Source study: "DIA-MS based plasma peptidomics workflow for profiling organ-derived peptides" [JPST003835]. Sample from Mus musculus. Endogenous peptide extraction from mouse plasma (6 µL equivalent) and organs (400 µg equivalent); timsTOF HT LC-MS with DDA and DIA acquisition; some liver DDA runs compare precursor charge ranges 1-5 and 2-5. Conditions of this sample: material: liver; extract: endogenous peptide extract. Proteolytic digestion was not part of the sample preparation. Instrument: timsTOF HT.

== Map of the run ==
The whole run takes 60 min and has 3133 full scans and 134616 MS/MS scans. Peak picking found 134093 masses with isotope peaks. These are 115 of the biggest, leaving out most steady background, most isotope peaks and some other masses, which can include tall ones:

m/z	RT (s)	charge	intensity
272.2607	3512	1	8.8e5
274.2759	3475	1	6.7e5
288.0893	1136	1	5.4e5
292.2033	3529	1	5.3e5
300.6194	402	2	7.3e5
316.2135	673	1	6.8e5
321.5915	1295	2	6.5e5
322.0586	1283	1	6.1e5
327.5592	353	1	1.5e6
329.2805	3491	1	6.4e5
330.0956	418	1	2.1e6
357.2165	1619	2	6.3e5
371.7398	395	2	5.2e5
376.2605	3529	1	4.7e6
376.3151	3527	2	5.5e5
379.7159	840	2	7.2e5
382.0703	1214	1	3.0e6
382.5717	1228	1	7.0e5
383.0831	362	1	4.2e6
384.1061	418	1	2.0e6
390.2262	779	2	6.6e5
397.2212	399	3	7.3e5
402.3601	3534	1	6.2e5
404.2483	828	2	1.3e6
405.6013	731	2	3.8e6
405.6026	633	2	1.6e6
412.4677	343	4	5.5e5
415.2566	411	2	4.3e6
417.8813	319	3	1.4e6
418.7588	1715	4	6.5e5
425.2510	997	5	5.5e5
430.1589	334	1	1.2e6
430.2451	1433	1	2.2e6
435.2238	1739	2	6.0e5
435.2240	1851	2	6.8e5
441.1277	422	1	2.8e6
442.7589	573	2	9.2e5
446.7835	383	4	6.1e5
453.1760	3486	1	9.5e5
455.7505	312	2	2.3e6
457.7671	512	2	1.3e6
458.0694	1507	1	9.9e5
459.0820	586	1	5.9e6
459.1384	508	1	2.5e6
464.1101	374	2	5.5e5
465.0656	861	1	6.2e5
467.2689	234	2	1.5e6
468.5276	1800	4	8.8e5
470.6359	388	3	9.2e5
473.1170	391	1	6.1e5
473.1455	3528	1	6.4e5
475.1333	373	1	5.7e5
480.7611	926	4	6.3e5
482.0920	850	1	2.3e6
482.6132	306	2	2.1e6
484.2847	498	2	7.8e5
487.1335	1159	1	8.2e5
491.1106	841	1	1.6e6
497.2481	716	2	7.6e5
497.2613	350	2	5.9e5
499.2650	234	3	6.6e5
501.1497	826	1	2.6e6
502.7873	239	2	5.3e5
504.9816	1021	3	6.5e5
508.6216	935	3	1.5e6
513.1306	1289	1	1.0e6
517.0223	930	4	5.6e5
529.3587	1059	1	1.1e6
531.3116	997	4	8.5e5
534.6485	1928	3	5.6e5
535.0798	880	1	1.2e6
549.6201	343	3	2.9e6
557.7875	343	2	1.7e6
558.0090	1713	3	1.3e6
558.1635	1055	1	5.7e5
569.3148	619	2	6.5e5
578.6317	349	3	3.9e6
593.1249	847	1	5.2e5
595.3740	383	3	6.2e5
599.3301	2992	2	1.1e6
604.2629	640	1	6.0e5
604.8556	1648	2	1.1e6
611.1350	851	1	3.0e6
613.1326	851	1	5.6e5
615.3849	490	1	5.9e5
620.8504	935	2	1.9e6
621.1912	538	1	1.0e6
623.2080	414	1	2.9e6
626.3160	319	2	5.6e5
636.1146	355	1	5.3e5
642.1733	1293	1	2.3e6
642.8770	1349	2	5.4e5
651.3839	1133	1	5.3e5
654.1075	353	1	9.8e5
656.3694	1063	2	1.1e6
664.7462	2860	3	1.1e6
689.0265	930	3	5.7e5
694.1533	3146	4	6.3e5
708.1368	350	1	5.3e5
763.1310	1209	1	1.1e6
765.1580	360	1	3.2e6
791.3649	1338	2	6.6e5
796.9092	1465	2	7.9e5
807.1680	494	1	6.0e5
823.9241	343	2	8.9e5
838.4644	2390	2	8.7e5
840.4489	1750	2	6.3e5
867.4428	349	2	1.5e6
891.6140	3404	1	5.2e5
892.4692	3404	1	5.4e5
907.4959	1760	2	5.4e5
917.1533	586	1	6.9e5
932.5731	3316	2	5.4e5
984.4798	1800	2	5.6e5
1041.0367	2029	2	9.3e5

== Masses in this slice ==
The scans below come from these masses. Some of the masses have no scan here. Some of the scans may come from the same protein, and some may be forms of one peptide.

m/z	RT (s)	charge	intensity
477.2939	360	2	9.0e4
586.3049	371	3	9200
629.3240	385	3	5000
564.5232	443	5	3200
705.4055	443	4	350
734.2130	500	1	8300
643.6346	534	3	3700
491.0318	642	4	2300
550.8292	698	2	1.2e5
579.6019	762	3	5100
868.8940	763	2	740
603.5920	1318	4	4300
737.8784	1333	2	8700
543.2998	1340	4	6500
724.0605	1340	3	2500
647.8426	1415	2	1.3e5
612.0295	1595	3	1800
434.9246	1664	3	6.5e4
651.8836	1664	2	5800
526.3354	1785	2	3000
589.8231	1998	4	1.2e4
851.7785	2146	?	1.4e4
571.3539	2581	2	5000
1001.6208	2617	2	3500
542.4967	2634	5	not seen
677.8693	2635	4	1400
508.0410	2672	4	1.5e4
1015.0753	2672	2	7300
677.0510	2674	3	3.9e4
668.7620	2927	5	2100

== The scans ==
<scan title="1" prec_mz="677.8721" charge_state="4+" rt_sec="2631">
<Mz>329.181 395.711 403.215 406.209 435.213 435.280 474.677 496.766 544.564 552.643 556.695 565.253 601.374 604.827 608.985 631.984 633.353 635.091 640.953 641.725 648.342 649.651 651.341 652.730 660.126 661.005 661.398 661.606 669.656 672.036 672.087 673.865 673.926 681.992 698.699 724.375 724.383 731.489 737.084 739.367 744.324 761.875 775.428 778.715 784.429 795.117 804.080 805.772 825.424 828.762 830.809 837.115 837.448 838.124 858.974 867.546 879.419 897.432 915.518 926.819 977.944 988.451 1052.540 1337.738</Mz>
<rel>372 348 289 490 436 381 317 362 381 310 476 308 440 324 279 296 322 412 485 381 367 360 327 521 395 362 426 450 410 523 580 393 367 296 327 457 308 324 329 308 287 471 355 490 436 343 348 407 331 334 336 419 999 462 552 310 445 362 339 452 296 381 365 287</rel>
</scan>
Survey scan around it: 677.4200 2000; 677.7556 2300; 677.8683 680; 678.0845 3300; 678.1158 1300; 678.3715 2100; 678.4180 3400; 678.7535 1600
Best candidate: AKEGDHLQISKEWFTAHIIPFLK
Conf.: strong, 90%
Protein: Palmitoyl-protein thioesterase 1 (Ppt1, O88531)
Peak labels: 329.181 = b3, 403.215 = b11^3, 496.766 = b9^2, 761.875 = b13^2, 837.115 = y21^3, 837.448 = y21^3 13C, 858.974 = y14^2, 867.546 = y7, 879.419 = b8, 915.518 = y15^2

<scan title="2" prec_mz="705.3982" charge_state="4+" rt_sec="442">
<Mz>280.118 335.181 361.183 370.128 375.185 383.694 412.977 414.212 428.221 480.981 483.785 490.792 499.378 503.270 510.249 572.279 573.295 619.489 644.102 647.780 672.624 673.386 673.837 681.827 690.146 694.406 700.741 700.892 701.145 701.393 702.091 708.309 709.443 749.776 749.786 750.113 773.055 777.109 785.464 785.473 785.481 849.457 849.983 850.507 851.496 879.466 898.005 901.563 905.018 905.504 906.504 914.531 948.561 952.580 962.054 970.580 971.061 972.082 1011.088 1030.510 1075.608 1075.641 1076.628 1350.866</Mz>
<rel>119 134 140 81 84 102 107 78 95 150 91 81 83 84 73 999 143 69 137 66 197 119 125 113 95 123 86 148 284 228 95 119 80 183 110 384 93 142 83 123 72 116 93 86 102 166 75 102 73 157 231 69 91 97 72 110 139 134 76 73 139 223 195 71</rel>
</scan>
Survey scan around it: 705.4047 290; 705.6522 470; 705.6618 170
Best candidate: REATNPPIIQEEKPKKKKKAQEDL
Conf.: strong, 90%
Protein: Protein disulfide-isomerase A3 (Pdia3, P27773)
Peak labels: 375.185 = b7-NH3^2, 383.694 = b7^2, 572.279 = b5, 700.892 = parent-H2O^4, 701.145 = parent-NH3^4, 701.393 = parent-NH3^4 13C, 749.776 = y19^3, 750.113 = y19^3 13C, 785.473 = y13^2, 849.983 = y14^2, 879.466 = b8, 905.018 = y15-H2O^2, 905.504 = y15-NH3^2, 962.054 = y16-NH3^2, 970.580 = y16^2, 1075.641 = y18^2

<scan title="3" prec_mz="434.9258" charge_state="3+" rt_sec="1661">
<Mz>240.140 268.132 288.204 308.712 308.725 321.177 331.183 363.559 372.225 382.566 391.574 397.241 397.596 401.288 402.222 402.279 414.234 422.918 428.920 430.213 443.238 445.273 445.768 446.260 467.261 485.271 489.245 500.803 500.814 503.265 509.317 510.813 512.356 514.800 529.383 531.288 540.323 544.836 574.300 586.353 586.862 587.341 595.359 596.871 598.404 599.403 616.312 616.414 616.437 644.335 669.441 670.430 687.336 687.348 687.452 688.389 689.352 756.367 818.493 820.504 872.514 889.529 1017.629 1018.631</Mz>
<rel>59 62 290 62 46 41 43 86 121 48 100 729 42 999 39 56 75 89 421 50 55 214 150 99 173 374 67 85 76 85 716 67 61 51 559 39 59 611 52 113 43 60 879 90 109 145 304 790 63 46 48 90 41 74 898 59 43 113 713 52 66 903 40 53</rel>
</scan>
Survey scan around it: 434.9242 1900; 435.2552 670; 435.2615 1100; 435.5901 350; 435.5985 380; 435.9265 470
Best candidate: GDIKAMLGLTKR
Conf.: strong, 90%
Protein: Partner and localizer of BRCA2 (Palb2, Q3U0P1)
Peak labels: 268.132 = b3-H2O, 331.183 = KAM internal, 414.234 = b4, 428.920 = parent-H2O^3, 445.273 = y8^2, 467.261 = b5-H2O, 485.271 = b5, 500.803 = y9-NH3^2, 509.317 = y9^2, 616.312 = b6, 669.441 = y6-H2O, 670.430 = y6-NH3, 687.452 = y6, 818.493 = y7, 889.529 = y8, 1017.629 = y9

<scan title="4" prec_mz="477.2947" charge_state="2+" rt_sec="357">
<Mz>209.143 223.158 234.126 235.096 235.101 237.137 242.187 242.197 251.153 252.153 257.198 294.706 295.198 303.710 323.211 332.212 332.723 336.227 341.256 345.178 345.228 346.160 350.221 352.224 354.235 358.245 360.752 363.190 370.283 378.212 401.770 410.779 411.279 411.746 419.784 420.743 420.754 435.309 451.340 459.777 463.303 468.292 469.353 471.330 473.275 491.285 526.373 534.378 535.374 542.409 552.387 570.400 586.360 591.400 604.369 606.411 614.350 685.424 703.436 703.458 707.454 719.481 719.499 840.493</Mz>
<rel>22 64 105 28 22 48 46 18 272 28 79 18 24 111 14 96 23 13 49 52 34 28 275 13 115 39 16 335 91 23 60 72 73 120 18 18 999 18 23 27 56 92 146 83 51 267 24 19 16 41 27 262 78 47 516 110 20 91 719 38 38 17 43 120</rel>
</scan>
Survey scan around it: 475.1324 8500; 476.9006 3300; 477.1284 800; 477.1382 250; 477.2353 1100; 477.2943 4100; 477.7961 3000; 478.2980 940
Best candidate: IHVLKKTD
Conf.: very strong, 99%
Protein: Glycine N-methyltransferase (Gnmt, Q9QXF8)
Peak labels: 223.158 = a2, 235.096 = y2, 237.137 = y4-H2O^2, 242.187 = LK internal, 251.153 = b2, 257.198 = KK internal, 332.212 = b3-H2O, 341.256 = VLK internal, 345.178 = y3-H2O, 346.160 = y3-NH3, 350.221 = b3, 352.224 = y6^2, 358.245 = KKT internal, 363.190 = y3, 370.283 = LKK internal, 401.770 = b7-H2O^2, 410.779 = b7^2, 411.279 = b7^2 13C, 411.746 = y7-H2O^2, 420.754 = y7^2, 435.309 = a4, 463.303 = b4, 468.292 = parent-H2O^2, 469.353 = VLKK internal, 471.330 = LKKT internal, 473.275 = y4-H2O, 491.285 = y4, 586.360 = y5-H2O, 591.400 = b5, 604.369 = y5, 685.424 = y6-H2O, 703.436 = y6, 719.499 = b6, 840.493 = y7

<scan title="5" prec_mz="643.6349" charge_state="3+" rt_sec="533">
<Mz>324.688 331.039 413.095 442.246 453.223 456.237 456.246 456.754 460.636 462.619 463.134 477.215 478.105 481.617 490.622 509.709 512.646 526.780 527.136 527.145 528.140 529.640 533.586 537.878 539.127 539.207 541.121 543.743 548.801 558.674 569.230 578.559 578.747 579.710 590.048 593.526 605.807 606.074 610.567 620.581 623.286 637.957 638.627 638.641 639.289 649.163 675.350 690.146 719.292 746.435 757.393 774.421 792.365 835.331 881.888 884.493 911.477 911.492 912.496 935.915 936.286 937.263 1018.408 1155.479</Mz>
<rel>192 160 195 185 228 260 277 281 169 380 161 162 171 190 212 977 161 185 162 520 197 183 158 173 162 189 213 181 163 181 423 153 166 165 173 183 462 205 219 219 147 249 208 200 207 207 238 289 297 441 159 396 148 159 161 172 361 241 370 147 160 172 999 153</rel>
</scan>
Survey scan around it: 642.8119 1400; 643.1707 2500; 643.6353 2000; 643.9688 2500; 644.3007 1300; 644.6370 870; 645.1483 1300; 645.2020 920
Best candidate: RTAQAFVHPSDQDEGRD
Conf.: strong, 90%
Protein: tRNA (guanine(6)-N(2))-methyltransferase THUMP3 (Thumpd3, P97770)
Peak labels: 456.246 = b8^2, 509.709 = y9^2, 569.230 = y10-H2O^2, 605.807 = b11^2, 637.957 = parent-NH3^3, 675.350 = b6, 719.292 = y6, 746.435 = a7, 757.393 = b7-NH3, 774.421 = b7, 911.492 = b8, 1018.408 = y9, 1155.479 = y10

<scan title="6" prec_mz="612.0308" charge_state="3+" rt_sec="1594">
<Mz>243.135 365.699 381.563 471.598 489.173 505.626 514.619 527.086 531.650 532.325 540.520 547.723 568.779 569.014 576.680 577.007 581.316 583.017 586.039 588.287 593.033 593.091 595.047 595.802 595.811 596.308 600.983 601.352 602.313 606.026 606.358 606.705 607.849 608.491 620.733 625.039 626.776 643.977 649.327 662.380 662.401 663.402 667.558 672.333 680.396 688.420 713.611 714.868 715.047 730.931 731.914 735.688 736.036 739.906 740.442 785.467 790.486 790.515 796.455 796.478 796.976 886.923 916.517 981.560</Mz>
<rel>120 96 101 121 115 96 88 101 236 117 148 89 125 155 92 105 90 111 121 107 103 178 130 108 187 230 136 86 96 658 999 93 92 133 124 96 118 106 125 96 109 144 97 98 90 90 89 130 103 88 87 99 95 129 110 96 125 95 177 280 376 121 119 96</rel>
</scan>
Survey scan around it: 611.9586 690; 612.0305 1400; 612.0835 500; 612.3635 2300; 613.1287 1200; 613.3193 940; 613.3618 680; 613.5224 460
Best candidate: EIIKRFEQKGFRLVA
Conf.: strong, 90%
Protein: Nucleoside diphosphate kinase B (Nme2, Q01768)
Peak labels: 243.135 = b2, 569.014 = y14^3, 606.026 = parent-H2O^3, 606.358 = parent-NH3^3, 662.401 = y6, 730.931 = y12-H2O^2, 796.478 = y13^2, 796.976 = y13^2 13C

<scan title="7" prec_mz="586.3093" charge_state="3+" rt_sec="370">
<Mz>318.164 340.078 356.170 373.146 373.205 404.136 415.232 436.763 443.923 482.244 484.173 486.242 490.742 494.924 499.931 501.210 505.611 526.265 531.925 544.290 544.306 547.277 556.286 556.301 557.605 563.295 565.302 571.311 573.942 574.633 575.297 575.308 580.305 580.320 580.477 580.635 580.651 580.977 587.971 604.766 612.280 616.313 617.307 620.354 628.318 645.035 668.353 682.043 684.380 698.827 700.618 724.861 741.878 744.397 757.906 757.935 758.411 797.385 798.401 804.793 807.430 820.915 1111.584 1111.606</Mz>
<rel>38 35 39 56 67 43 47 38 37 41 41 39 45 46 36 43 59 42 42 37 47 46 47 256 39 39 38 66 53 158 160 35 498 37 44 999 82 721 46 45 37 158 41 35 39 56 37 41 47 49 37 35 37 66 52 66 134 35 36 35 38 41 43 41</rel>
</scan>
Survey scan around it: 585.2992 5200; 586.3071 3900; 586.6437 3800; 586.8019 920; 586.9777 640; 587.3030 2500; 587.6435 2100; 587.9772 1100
Best candidate: QNFQKPGNVKNSPGNK
Conf.: strong, 90%
Protein: MICOS complex subunit Mic26 (Apoo, Q9DCZ4)
Peak labels: 373.146 = b3-NH3, 415.232 = y4, 501.210 = b4-NH3, 505.611 = y14^3, 556.301 = y11^2, 571.311 = b10^2, 580.305 = parent-H2O^3, 580.635 = parent-NH3^3, 616.313 = y6, 620.354 = y12^2, 628.318 = b5-H2O, 684.380 = y13^2, 744.397 = y7, 757.906 = y14^2, 797.385 = b15-NH3^2, 1111.584 = y11

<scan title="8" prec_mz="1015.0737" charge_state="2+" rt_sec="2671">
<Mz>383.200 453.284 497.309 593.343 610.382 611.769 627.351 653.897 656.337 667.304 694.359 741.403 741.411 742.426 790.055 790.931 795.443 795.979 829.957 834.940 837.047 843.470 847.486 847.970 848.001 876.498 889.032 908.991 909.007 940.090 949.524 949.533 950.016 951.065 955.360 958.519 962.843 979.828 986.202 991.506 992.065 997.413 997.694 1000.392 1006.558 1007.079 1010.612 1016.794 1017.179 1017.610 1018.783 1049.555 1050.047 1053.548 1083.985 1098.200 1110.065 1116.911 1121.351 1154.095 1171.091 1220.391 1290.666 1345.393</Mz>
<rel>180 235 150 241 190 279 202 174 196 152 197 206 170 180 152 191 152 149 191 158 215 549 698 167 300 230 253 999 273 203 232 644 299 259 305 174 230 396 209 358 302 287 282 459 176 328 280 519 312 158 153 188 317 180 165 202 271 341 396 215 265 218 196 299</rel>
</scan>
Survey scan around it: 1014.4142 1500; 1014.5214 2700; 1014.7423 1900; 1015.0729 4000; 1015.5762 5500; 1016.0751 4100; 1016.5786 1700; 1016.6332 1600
Best candidate: VLPWLKDKLKDEDLGFL
Conf.: strong, 90%
Protein: Complement factor B (Cfb, P04186)
Peak labels: 790.931 = b13^2, 847.486 = b14^2, 908.991 = y15^2, 949.524 = b16^2, 1006.558 = parent-NH3^2, 1049.555 = y9

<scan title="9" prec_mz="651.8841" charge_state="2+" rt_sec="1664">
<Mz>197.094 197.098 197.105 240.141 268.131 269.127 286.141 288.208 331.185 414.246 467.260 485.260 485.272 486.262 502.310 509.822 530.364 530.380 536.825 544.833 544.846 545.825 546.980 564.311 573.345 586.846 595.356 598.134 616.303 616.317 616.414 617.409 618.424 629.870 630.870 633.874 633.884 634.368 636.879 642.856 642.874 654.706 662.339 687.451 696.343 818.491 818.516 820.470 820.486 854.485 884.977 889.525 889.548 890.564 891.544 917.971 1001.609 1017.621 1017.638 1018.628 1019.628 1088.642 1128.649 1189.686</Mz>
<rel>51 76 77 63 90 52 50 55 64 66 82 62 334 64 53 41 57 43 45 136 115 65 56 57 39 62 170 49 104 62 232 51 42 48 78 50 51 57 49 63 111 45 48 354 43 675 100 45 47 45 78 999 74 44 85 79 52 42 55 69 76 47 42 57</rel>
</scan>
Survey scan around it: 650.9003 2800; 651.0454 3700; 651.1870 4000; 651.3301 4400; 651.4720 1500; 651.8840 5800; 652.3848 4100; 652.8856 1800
Same neutral mass as scan 3, at another charge and at about the same time. Shared peaks include scan 3's b5, b6, y6, y7, y8 and y9.
Best candidate: GDIKAMLGLTKR
Conf.: strong, 90%
Protein: Partner and localizer of BRCA2 (Palb2, Q3U0P1)
Peak labels: 268.131 = b3-H2O, 286.141 = b3, 467.260 = b5-H2O, 485.272 = b5, 616.317 = b6, 642.874 = parent-H2O^2, 687.451 = y6, 818.491 = y7, 889.525 = y8, 1017.621 = y9, 1128.649 = b11

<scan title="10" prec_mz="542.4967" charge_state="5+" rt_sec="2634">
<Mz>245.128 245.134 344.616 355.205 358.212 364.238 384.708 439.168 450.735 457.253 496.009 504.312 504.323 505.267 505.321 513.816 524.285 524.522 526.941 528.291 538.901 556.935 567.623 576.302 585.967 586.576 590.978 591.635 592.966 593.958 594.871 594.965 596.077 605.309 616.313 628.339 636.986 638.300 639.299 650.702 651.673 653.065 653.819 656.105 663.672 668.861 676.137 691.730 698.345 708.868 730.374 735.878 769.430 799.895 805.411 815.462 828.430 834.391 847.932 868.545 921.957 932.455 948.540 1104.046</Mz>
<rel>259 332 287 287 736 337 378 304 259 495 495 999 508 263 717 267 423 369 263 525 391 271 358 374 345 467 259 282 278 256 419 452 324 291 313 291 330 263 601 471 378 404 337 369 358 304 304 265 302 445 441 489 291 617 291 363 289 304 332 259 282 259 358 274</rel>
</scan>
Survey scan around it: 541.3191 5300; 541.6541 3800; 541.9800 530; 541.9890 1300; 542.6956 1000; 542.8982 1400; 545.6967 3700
Best candidate: AKEGDHLQISKEWFTAHIIPFLK
Conf.: weak, 60%
Runners-up: another sequence or form, weak, 40%
Protein: Palmitoyl-protein thioesterase 1 (Ppt1, O88531), if the peptide is right
Peak labels: 504.323 = y4, 528.291 = y22^5, 538.901 = parent-H2O^5, 638.300 = b6, 815.462 = y13^2

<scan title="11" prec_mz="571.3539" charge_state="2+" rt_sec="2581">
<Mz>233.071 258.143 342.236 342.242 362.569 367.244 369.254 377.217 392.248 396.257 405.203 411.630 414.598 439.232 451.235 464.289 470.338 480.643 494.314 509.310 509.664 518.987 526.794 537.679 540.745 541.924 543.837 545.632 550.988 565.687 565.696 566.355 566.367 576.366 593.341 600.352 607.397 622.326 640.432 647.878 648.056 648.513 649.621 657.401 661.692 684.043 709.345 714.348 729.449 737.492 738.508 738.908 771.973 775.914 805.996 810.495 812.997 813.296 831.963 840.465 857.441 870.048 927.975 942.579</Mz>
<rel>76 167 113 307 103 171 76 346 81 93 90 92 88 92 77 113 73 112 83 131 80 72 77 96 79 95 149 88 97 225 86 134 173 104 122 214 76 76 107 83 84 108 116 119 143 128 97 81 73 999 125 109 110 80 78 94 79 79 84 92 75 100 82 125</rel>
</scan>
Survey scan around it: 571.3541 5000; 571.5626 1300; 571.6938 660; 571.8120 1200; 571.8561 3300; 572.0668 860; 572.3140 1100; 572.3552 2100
Best candidate: SIGFPVAKPLL
Conf.: very strong, 99%
Protein: Acyl-CoA dehydrogenase family member 11 (Acad11, Q80XL6)
Peak labels: 258.143 = b3, 342.236 = y3, 369.254 = y7^2, 470.338 = y4, 640.432 = y6, 737.492 = y7

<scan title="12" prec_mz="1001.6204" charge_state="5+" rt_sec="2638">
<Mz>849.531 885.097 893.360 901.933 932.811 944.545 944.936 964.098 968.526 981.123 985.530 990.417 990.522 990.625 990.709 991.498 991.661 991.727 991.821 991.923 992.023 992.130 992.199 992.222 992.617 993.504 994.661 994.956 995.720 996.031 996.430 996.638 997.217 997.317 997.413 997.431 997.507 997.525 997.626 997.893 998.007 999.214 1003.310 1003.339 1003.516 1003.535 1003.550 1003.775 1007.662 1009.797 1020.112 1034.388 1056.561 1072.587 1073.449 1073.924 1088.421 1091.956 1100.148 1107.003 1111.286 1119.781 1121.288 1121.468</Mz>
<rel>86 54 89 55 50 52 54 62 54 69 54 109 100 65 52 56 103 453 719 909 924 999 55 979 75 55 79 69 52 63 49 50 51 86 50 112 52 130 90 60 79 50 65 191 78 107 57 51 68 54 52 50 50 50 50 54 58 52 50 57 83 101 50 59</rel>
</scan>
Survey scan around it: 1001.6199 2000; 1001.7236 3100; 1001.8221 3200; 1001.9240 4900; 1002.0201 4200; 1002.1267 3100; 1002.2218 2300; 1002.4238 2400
Best candidate: unassigned

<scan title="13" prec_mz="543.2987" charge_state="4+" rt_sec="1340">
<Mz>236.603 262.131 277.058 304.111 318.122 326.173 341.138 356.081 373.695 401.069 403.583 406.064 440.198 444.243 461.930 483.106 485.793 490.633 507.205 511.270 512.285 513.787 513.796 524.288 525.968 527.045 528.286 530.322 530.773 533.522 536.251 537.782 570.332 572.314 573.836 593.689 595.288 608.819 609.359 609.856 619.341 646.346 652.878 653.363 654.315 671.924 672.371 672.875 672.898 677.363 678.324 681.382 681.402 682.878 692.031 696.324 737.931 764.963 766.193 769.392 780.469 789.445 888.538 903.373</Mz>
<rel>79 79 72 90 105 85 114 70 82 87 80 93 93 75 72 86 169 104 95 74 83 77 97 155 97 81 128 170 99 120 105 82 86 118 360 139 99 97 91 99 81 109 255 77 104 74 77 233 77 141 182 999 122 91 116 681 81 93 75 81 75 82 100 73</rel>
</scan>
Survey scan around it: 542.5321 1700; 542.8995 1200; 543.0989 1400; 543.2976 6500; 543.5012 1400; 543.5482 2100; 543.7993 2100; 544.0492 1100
Best candidate: AAHSIDTLGSASARKEIAMIK
Conf.: strong, 90%
Protein: Acyl-CoA dehydrogenase family member 11 (Acad11, Q80XL6)
Peak labels: 262.131 = b3-H2O, 485.793 = y8-H2O^2, 525.968 = y15^3, 530.322 = y9^2, 573.836 = y10^2, 595.288 = b6, 609.359 = y11^2, 609.856 = y11^2 13C, 652.878 = y12^2, 672.371 = y13-H2O^2, 672.875 = y13-NH3^2, 678.324 = b7-H2O, 681.382 = y13^2, 696.324 = b7, 737.931 = y14^2

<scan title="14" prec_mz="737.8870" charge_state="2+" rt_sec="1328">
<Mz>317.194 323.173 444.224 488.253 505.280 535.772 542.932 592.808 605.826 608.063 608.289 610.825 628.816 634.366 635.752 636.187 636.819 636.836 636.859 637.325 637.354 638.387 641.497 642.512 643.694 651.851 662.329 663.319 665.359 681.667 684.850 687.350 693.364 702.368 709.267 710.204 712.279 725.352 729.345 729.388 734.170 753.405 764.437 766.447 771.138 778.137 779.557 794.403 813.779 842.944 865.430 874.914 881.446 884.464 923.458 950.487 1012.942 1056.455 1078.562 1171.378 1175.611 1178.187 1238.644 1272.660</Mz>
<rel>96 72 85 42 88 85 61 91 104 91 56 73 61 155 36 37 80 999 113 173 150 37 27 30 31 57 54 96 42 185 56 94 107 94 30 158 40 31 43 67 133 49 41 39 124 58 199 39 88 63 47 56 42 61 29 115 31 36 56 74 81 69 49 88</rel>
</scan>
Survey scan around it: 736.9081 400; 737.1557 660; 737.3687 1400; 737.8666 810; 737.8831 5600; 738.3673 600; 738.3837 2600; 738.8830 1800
Best candidate: TTPPQADAKSQLFA
Conf.: very strong, 99%
Protein: Acyl-CoA dehydrogenase family member 11 (Acad11, Q80XL6)
Peak labels: 323.173 = PPQ internal, 610.825 = b12-H2O^2, 636.836 = y12^2, 684.850 = b13-NH3^2, 687.350 = y13^2, 693.364 = b13^2, 764.437 = y7, 950.487 = y9, 1078.562 = y10, 1175.611 = y11, 1238.644 = b12, 1272.660 = y12

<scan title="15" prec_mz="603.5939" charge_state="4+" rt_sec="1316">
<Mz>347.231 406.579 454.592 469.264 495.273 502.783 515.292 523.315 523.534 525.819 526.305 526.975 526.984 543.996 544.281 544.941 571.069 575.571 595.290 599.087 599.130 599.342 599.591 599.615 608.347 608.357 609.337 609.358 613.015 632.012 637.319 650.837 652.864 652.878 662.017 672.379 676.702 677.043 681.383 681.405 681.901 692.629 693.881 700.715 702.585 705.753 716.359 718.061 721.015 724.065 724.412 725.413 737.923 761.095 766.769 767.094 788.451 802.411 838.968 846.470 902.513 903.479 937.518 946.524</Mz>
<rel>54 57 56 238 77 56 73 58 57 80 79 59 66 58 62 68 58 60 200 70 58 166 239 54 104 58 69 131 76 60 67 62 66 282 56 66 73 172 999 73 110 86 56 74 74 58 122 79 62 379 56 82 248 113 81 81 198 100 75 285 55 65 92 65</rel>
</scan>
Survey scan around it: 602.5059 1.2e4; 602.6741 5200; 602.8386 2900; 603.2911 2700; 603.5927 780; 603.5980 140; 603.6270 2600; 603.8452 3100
Relative to scan 13, the neutral mass is about 241.18 Da heavier. Shared peaks include that scan's y11^2, y12^2, y13^2 and y14^2. Shifted by that mass: that scan's b7 to 937.518 (b9 here).
Best candidate: LKAAHSIDTLGSASARKEIAMIK
Conf.: strong, 90%
Protein: Acyl-CoA dehydrogenase family member 11 (Acad11, Q80XL6)
Peak labels: 406.579 = y11^3, 454.592 = y13^3, 469.264 = b9^2, 599.087 = parent-H2O^4, 599.342 = parent-NH3^4, 599.591 = parent-NH3^4 13C, 608.347 = b6, 609.358 = y11^2, 613.015 = b18^3, 652.878 = y12^2, 672.379 = y13-H2O^2, 676.702 = y19^3, 681.383 = y13^2, 718.061 = b21^3, 724.065 = y21^3, 737.923 = y14^2, 766.769 = y22^3, 788.451 = y15^2, 902.513 = y17^2, 937.518 = b9

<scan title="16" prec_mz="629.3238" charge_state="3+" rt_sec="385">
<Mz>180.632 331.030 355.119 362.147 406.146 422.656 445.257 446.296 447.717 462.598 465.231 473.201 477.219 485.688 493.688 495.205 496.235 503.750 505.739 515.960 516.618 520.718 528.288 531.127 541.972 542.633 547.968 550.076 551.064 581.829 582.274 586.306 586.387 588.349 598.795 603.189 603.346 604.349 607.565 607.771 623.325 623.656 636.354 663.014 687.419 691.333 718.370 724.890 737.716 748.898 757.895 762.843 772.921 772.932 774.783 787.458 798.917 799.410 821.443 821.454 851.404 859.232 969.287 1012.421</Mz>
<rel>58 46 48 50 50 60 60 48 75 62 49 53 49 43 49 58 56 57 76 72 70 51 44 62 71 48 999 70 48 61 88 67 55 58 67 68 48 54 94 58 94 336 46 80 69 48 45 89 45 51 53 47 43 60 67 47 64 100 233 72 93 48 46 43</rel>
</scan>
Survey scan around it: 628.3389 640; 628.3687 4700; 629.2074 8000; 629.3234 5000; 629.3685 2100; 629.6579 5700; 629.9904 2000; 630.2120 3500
Best candidate: EDPPDQKTSPSGKSATLK
Conf.: weak, 60%
Runners-up: another sequence or form, weak, 40%
Protein: DNA repair nuclease/redox regulator APEX1 (Apex1, P28352), if the peptide is right
Peak labels: 547.968 = y16^3, 586.306 = y17^3, 623.325 = parent-H2O^3, 623.656 = parent-NH3^3, 772.921 = y15^2, 821.443 = y16^2

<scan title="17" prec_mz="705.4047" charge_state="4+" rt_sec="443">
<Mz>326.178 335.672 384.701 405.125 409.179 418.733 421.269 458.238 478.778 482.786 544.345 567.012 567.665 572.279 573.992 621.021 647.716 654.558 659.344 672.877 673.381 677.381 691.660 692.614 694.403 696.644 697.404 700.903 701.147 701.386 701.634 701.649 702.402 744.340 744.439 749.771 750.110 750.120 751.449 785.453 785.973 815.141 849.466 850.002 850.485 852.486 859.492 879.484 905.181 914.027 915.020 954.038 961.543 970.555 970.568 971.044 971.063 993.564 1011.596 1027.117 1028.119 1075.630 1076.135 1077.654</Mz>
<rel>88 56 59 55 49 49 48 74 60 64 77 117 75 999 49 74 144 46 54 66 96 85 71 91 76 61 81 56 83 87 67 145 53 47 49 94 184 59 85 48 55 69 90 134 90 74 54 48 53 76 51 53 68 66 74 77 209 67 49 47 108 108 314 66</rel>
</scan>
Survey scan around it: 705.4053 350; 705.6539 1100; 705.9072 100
Same precursor as scan 2 and at about the same time. The peaks in common include that scan's b5, b8, y14^2, y16^2, y18^2 and y19^3.
Best candidate: REATNPPIIQEEKPKKKKKAQEDL
Conf.: strong, 90%
Protein: Protein disulfide-isomerase A3 (Pdia3, P27773)
Peak labels: 458.238 = b4, 572.279 = b5, 700.903 = parent-H2O^4, 701.147 = parent-NH3^4, 749.771 = y19^3, 750.110 = y19^3 13C, 815.141 = b21^3, 850.002 = y14^2, 879.484 = b8, 914.027 = y15^2, 961.543 = y16-H2O^2, 970.568 = y16^2, 1027.117 = y17^2, 1075.630 = y18^2

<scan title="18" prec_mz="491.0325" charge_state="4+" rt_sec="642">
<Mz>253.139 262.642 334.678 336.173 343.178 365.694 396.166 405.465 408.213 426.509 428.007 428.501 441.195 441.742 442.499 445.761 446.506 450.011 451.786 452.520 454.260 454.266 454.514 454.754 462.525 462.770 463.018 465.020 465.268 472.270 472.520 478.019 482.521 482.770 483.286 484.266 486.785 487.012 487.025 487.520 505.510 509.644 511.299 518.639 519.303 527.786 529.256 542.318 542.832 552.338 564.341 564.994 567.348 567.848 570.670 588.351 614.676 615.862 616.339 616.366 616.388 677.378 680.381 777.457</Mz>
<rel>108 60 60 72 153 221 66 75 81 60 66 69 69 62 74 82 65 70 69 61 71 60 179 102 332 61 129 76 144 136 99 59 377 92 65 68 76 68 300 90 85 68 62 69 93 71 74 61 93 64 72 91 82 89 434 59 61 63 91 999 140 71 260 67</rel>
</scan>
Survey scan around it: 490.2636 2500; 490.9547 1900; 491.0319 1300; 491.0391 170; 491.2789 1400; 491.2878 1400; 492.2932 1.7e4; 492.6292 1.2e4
Best candidate: NHRPPQPLKGRTVRASF
Conf.: strong, 90%
Protein: Carbonic anhydrase 1 (Ca1, P13634)
Peak labels: 253.139 = b4^2, 365.694 = b6^2, 408.213 = b3, 462.525 = y16^4, 486.785 = parent-NH3^4, 511.299 = y9^2, 518.639 = y14^3, 567.848 = y10^2, 570.670 = y15^3, 616.366 = y11^2, 680.381 = y6, 777.457 = y14^2

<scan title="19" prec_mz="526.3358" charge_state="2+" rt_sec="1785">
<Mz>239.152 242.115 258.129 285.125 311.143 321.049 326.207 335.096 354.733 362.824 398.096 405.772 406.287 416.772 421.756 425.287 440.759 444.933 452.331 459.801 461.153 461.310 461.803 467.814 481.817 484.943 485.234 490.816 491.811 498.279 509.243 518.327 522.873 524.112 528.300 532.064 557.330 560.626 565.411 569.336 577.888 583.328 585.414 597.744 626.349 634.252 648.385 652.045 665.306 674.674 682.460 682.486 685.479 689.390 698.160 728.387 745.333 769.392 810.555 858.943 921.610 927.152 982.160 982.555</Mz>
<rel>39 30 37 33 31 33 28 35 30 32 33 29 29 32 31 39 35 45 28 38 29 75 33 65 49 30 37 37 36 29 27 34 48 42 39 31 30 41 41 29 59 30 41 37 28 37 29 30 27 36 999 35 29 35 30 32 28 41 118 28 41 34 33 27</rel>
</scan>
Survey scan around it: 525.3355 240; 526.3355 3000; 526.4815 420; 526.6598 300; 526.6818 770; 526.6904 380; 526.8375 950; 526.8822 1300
Best candidate: [Acetyl]-AQKPLRLLA
Conf.: very strong, 98%
Protein: CWF19-like protein 1 (Cwf19l1, Q8CI33)
Peak labels: 242.115 = b2, 481.817 = b8^2, 585.414 = y5, 682.460 = y6, 810.555 = y7, 921.610 = y8-NH3

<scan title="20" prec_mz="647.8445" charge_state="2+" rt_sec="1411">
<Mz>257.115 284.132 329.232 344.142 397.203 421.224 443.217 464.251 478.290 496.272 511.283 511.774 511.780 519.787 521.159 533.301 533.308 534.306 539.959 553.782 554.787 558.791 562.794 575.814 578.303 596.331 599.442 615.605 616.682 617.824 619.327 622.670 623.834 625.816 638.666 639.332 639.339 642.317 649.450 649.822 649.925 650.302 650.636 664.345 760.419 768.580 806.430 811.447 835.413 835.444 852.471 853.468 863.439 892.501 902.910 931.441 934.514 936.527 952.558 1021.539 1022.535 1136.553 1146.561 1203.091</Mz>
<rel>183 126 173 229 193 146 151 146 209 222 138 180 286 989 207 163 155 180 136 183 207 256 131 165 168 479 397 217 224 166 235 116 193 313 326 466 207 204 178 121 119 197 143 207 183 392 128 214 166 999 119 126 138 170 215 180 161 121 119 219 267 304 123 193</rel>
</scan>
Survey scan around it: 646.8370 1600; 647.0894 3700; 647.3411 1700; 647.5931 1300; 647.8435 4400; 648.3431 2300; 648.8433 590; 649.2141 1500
Best candidate: [Acetyl]-VDSVYRTRSLG
Conf.: very strong, 99%
Protein: Glycine N-methyltransferase (Gnmt, Q9QXF8)
Peak labels: 257.115 = b2, 344.142 = b3, 443.217 = b4, 511.283 = y9-NH3^2, 519.787 = y9^2, 533.301 = y5, 553.782 = b9^2, 639.332 = parent-NH3^2, 835.444 = y7-NH3, 852.471 = y7, 853.468 = y7 13C, 863.439 = b7, 934.514 = y8-NH3, 1021.539 = y9-NH3, 1022.535 = y9-NH3 13C, 1136.553 = y10-NH3

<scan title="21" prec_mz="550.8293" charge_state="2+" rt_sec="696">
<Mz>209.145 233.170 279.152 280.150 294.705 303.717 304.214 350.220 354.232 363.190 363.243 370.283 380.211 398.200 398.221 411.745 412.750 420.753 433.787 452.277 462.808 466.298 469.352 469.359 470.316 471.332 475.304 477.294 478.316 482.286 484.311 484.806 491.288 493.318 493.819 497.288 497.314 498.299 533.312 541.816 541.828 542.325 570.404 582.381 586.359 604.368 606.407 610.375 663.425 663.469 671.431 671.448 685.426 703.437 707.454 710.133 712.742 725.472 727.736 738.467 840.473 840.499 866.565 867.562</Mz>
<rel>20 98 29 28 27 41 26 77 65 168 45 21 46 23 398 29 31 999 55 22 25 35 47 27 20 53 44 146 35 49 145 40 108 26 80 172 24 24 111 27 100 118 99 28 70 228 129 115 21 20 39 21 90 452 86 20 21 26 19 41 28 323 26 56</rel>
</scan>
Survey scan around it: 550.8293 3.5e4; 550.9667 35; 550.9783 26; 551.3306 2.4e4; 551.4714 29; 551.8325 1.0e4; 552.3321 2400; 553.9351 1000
Compared with scan 4, the neutral mass is about 147.07 Da heavier. Recurring here: scan 4's y3, y4, y5, y6, y7 and y7^2. Shifted by that mass: that scan's b2 to 398.221 (b3 here), b3 to 497.288 (b4 here), b4 to 610.375 (b5 here), b5 to 738.467 (b6 here), b6 to 866.565 (b7 here).
Best candidate: FIHVLKKTD
Conf.: very strong, 99%
Protein: Glycine N-methyltransferase (Gnmt, Q9QXF8)
Peak labels: 350.220 = IHV internal, 363.190 = y3, 370.283 = LKK internal, 380.211 = b3-H2O, 398.221 = b3, 411.745 = y7-H2O^2, 420.753 = y7^2, 433.787 = b7^2, 469.352 = VLKK internal, 471.332 = LKKT internal, 475.304 = b8-H2O^2, 477.294 = y8^2, 478.316 = HVLK internal, 484.311 = b8^2, 491.288 = y4, 497.288 = b4, 541.828 = parent-H2O^2, 542.325 = parent-H2O^2 13C, 582.381 = a5, 586.359 = y5-H2O, 604.368 = y5, 610.375 = b5, 685.426 = y6-H2O, 703.437 = y6, 738.467 = b6, 840.499 = y7, 866.565 = b7

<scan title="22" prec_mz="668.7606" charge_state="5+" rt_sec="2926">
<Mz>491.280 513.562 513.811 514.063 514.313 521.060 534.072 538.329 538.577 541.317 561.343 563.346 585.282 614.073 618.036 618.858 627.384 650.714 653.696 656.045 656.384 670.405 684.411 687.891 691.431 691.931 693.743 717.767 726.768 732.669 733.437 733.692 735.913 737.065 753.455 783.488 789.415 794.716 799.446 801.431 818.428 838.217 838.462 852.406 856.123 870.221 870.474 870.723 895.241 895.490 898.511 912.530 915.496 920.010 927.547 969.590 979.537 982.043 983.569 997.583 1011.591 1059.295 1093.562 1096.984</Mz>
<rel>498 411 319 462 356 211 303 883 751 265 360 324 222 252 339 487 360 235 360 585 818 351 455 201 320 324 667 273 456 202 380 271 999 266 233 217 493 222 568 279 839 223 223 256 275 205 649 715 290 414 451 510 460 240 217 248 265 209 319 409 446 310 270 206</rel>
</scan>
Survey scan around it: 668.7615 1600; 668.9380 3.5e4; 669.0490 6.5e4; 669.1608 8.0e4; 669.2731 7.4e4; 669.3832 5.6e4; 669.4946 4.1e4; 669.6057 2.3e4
Best candidate: no reliable match

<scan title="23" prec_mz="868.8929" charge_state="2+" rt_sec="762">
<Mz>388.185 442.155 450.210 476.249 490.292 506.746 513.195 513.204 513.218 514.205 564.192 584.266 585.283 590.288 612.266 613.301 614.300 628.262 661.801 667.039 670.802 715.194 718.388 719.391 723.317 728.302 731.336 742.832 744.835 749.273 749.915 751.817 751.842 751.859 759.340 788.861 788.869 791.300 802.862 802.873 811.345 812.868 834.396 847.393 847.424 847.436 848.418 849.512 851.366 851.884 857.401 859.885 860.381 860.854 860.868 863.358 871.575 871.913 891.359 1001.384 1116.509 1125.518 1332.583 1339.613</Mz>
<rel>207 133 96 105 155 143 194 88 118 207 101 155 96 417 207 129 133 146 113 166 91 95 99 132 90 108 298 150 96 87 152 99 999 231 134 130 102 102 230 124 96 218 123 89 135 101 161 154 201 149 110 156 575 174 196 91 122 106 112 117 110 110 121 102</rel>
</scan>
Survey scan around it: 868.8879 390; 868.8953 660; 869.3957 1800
Best candidate: AYYDVDYEKNAKGSN
Conf.: very strong, 99%
Protein: Protein disulfide-isomerase A3 (Pdia3, P27773)
Peak labels: 388.185 = y4-NH3, 476.249 = y5, 513.195 = b4, 590.288 = y6, 612.266 = b5, 661.801 = y12-NH3^2, 718.388 = y7, 742.832 = y13-H2O^2, 751.842 = y13^2, 759.340 = b13^2, 802.862 = b14^2, 847.424 = y8, 859.885 = parent-H2O^2, 860.381 = parent-NH3^2, 1001.384 = b8-H2O, 1125.518 = y10, 1332.583 = b11, 1339.613 = y12

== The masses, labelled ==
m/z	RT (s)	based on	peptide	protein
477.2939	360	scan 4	IHVLKKTD	Gnmt
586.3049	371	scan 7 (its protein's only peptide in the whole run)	QNFQKPGNVKNSPGNK	Apoo (rests on one peptide)
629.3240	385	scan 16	EDPPDQKTSPSGKSATLK (uncertain)	Apex1, if the peptide is right
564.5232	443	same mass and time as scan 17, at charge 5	REATNPPIIQEEKPKKKKKAQEDL	Pdia3
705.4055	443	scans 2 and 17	REATNPPIIQEEKPKKKKKAQEDL	Pdia3
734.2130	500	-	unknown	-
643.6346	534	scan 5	RTAQAFVHPSDQDEGRD	Thumpd3
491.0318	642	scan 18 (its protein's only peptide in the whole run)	NHRPPQPLKGRTVRASF	Ca1 (rests on one peptide)
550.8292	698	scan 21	FIHVLKKTD	Gnmt
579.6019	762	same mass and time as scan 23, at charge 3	AYYDVDYEKNAKGSN	Pdia3
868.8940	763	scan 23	AYYDVDYEKNAKGSN	Pdia3
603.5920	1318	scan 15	LKAAHSIDTLGSASARKEIAMIK	Acad11
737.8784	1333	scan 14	TTPPQADAKSQLFA	Acad11
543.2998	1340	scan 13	AAHSIDTLGSASARKEIAMIK	Acad11
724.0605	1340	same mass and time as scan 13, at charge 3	AAHSIDTLGSASARKEIAMIK	Acad11
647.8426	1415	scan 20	[Acetyl]-VDSVYRTRSLG	Gnmt
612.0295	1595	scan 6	EIIKRFEQKGFRLVA	Nme2
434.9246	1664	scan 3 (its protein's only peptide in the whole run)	GDIKAMLGLTKR	Palb2 (rests on one peptide)
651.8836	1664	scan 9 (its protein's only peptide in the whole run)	GDIKAMLGLTKR	Palb2 (rests on one peptide)
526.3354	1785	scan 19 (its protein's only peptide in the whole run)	[Acetyl]-AQKPLRLLA	Cwf19l1 (rests on one peptide)
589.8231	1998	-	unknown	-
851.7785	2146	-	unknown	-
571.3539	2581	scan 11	SIGFPVAKPLL	Acad11
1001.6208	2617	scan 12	unknown	-
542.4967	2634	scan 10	AKEGDHLQISKEWFTAHIIPFLK (uncertain)	Ppt1, if the peptide is right
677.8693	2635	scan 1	AKEGDHLQISKEWFTAHIIPFLK	Ppt1
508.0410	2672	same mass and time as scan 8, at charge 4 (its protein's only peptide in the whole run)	VLPWLKDKLKDEDLGFL	Cfb (rests on one peptide)
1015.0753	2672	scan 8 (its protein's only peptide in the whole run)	VLPWLKDKLKDEDLGFL	Cfb (rests on one peptide)
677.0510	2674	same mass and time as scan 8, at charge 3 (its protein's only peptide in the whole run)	VLPWLKDKLKDEDLGFL	Cfb (rests on one peptide)
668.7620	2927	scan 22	unknown	-

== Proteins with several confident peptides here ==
- Scans 2, 17 and 23: 2 peptides of Protein disulfide-isomerase A3 (Pdia3, P27773). These scans cover residues 263-277 and 482-505 of its 505 residues.
- Scans 4, 20 and 21: 3 peptides of Glycine N-methyltransferase (Gnmt, Q9QXF8). These scans cover residues 2-12 and 285-293 of its 293 residues.
- Scans 11, 13, 14 and 15: 4 peptides of Acyl-CoA dehydrogenase family member 11 (Acad11, Q80XL6). These scans cover residues 94-104, 360-373 and 688-710 of its 779 residues.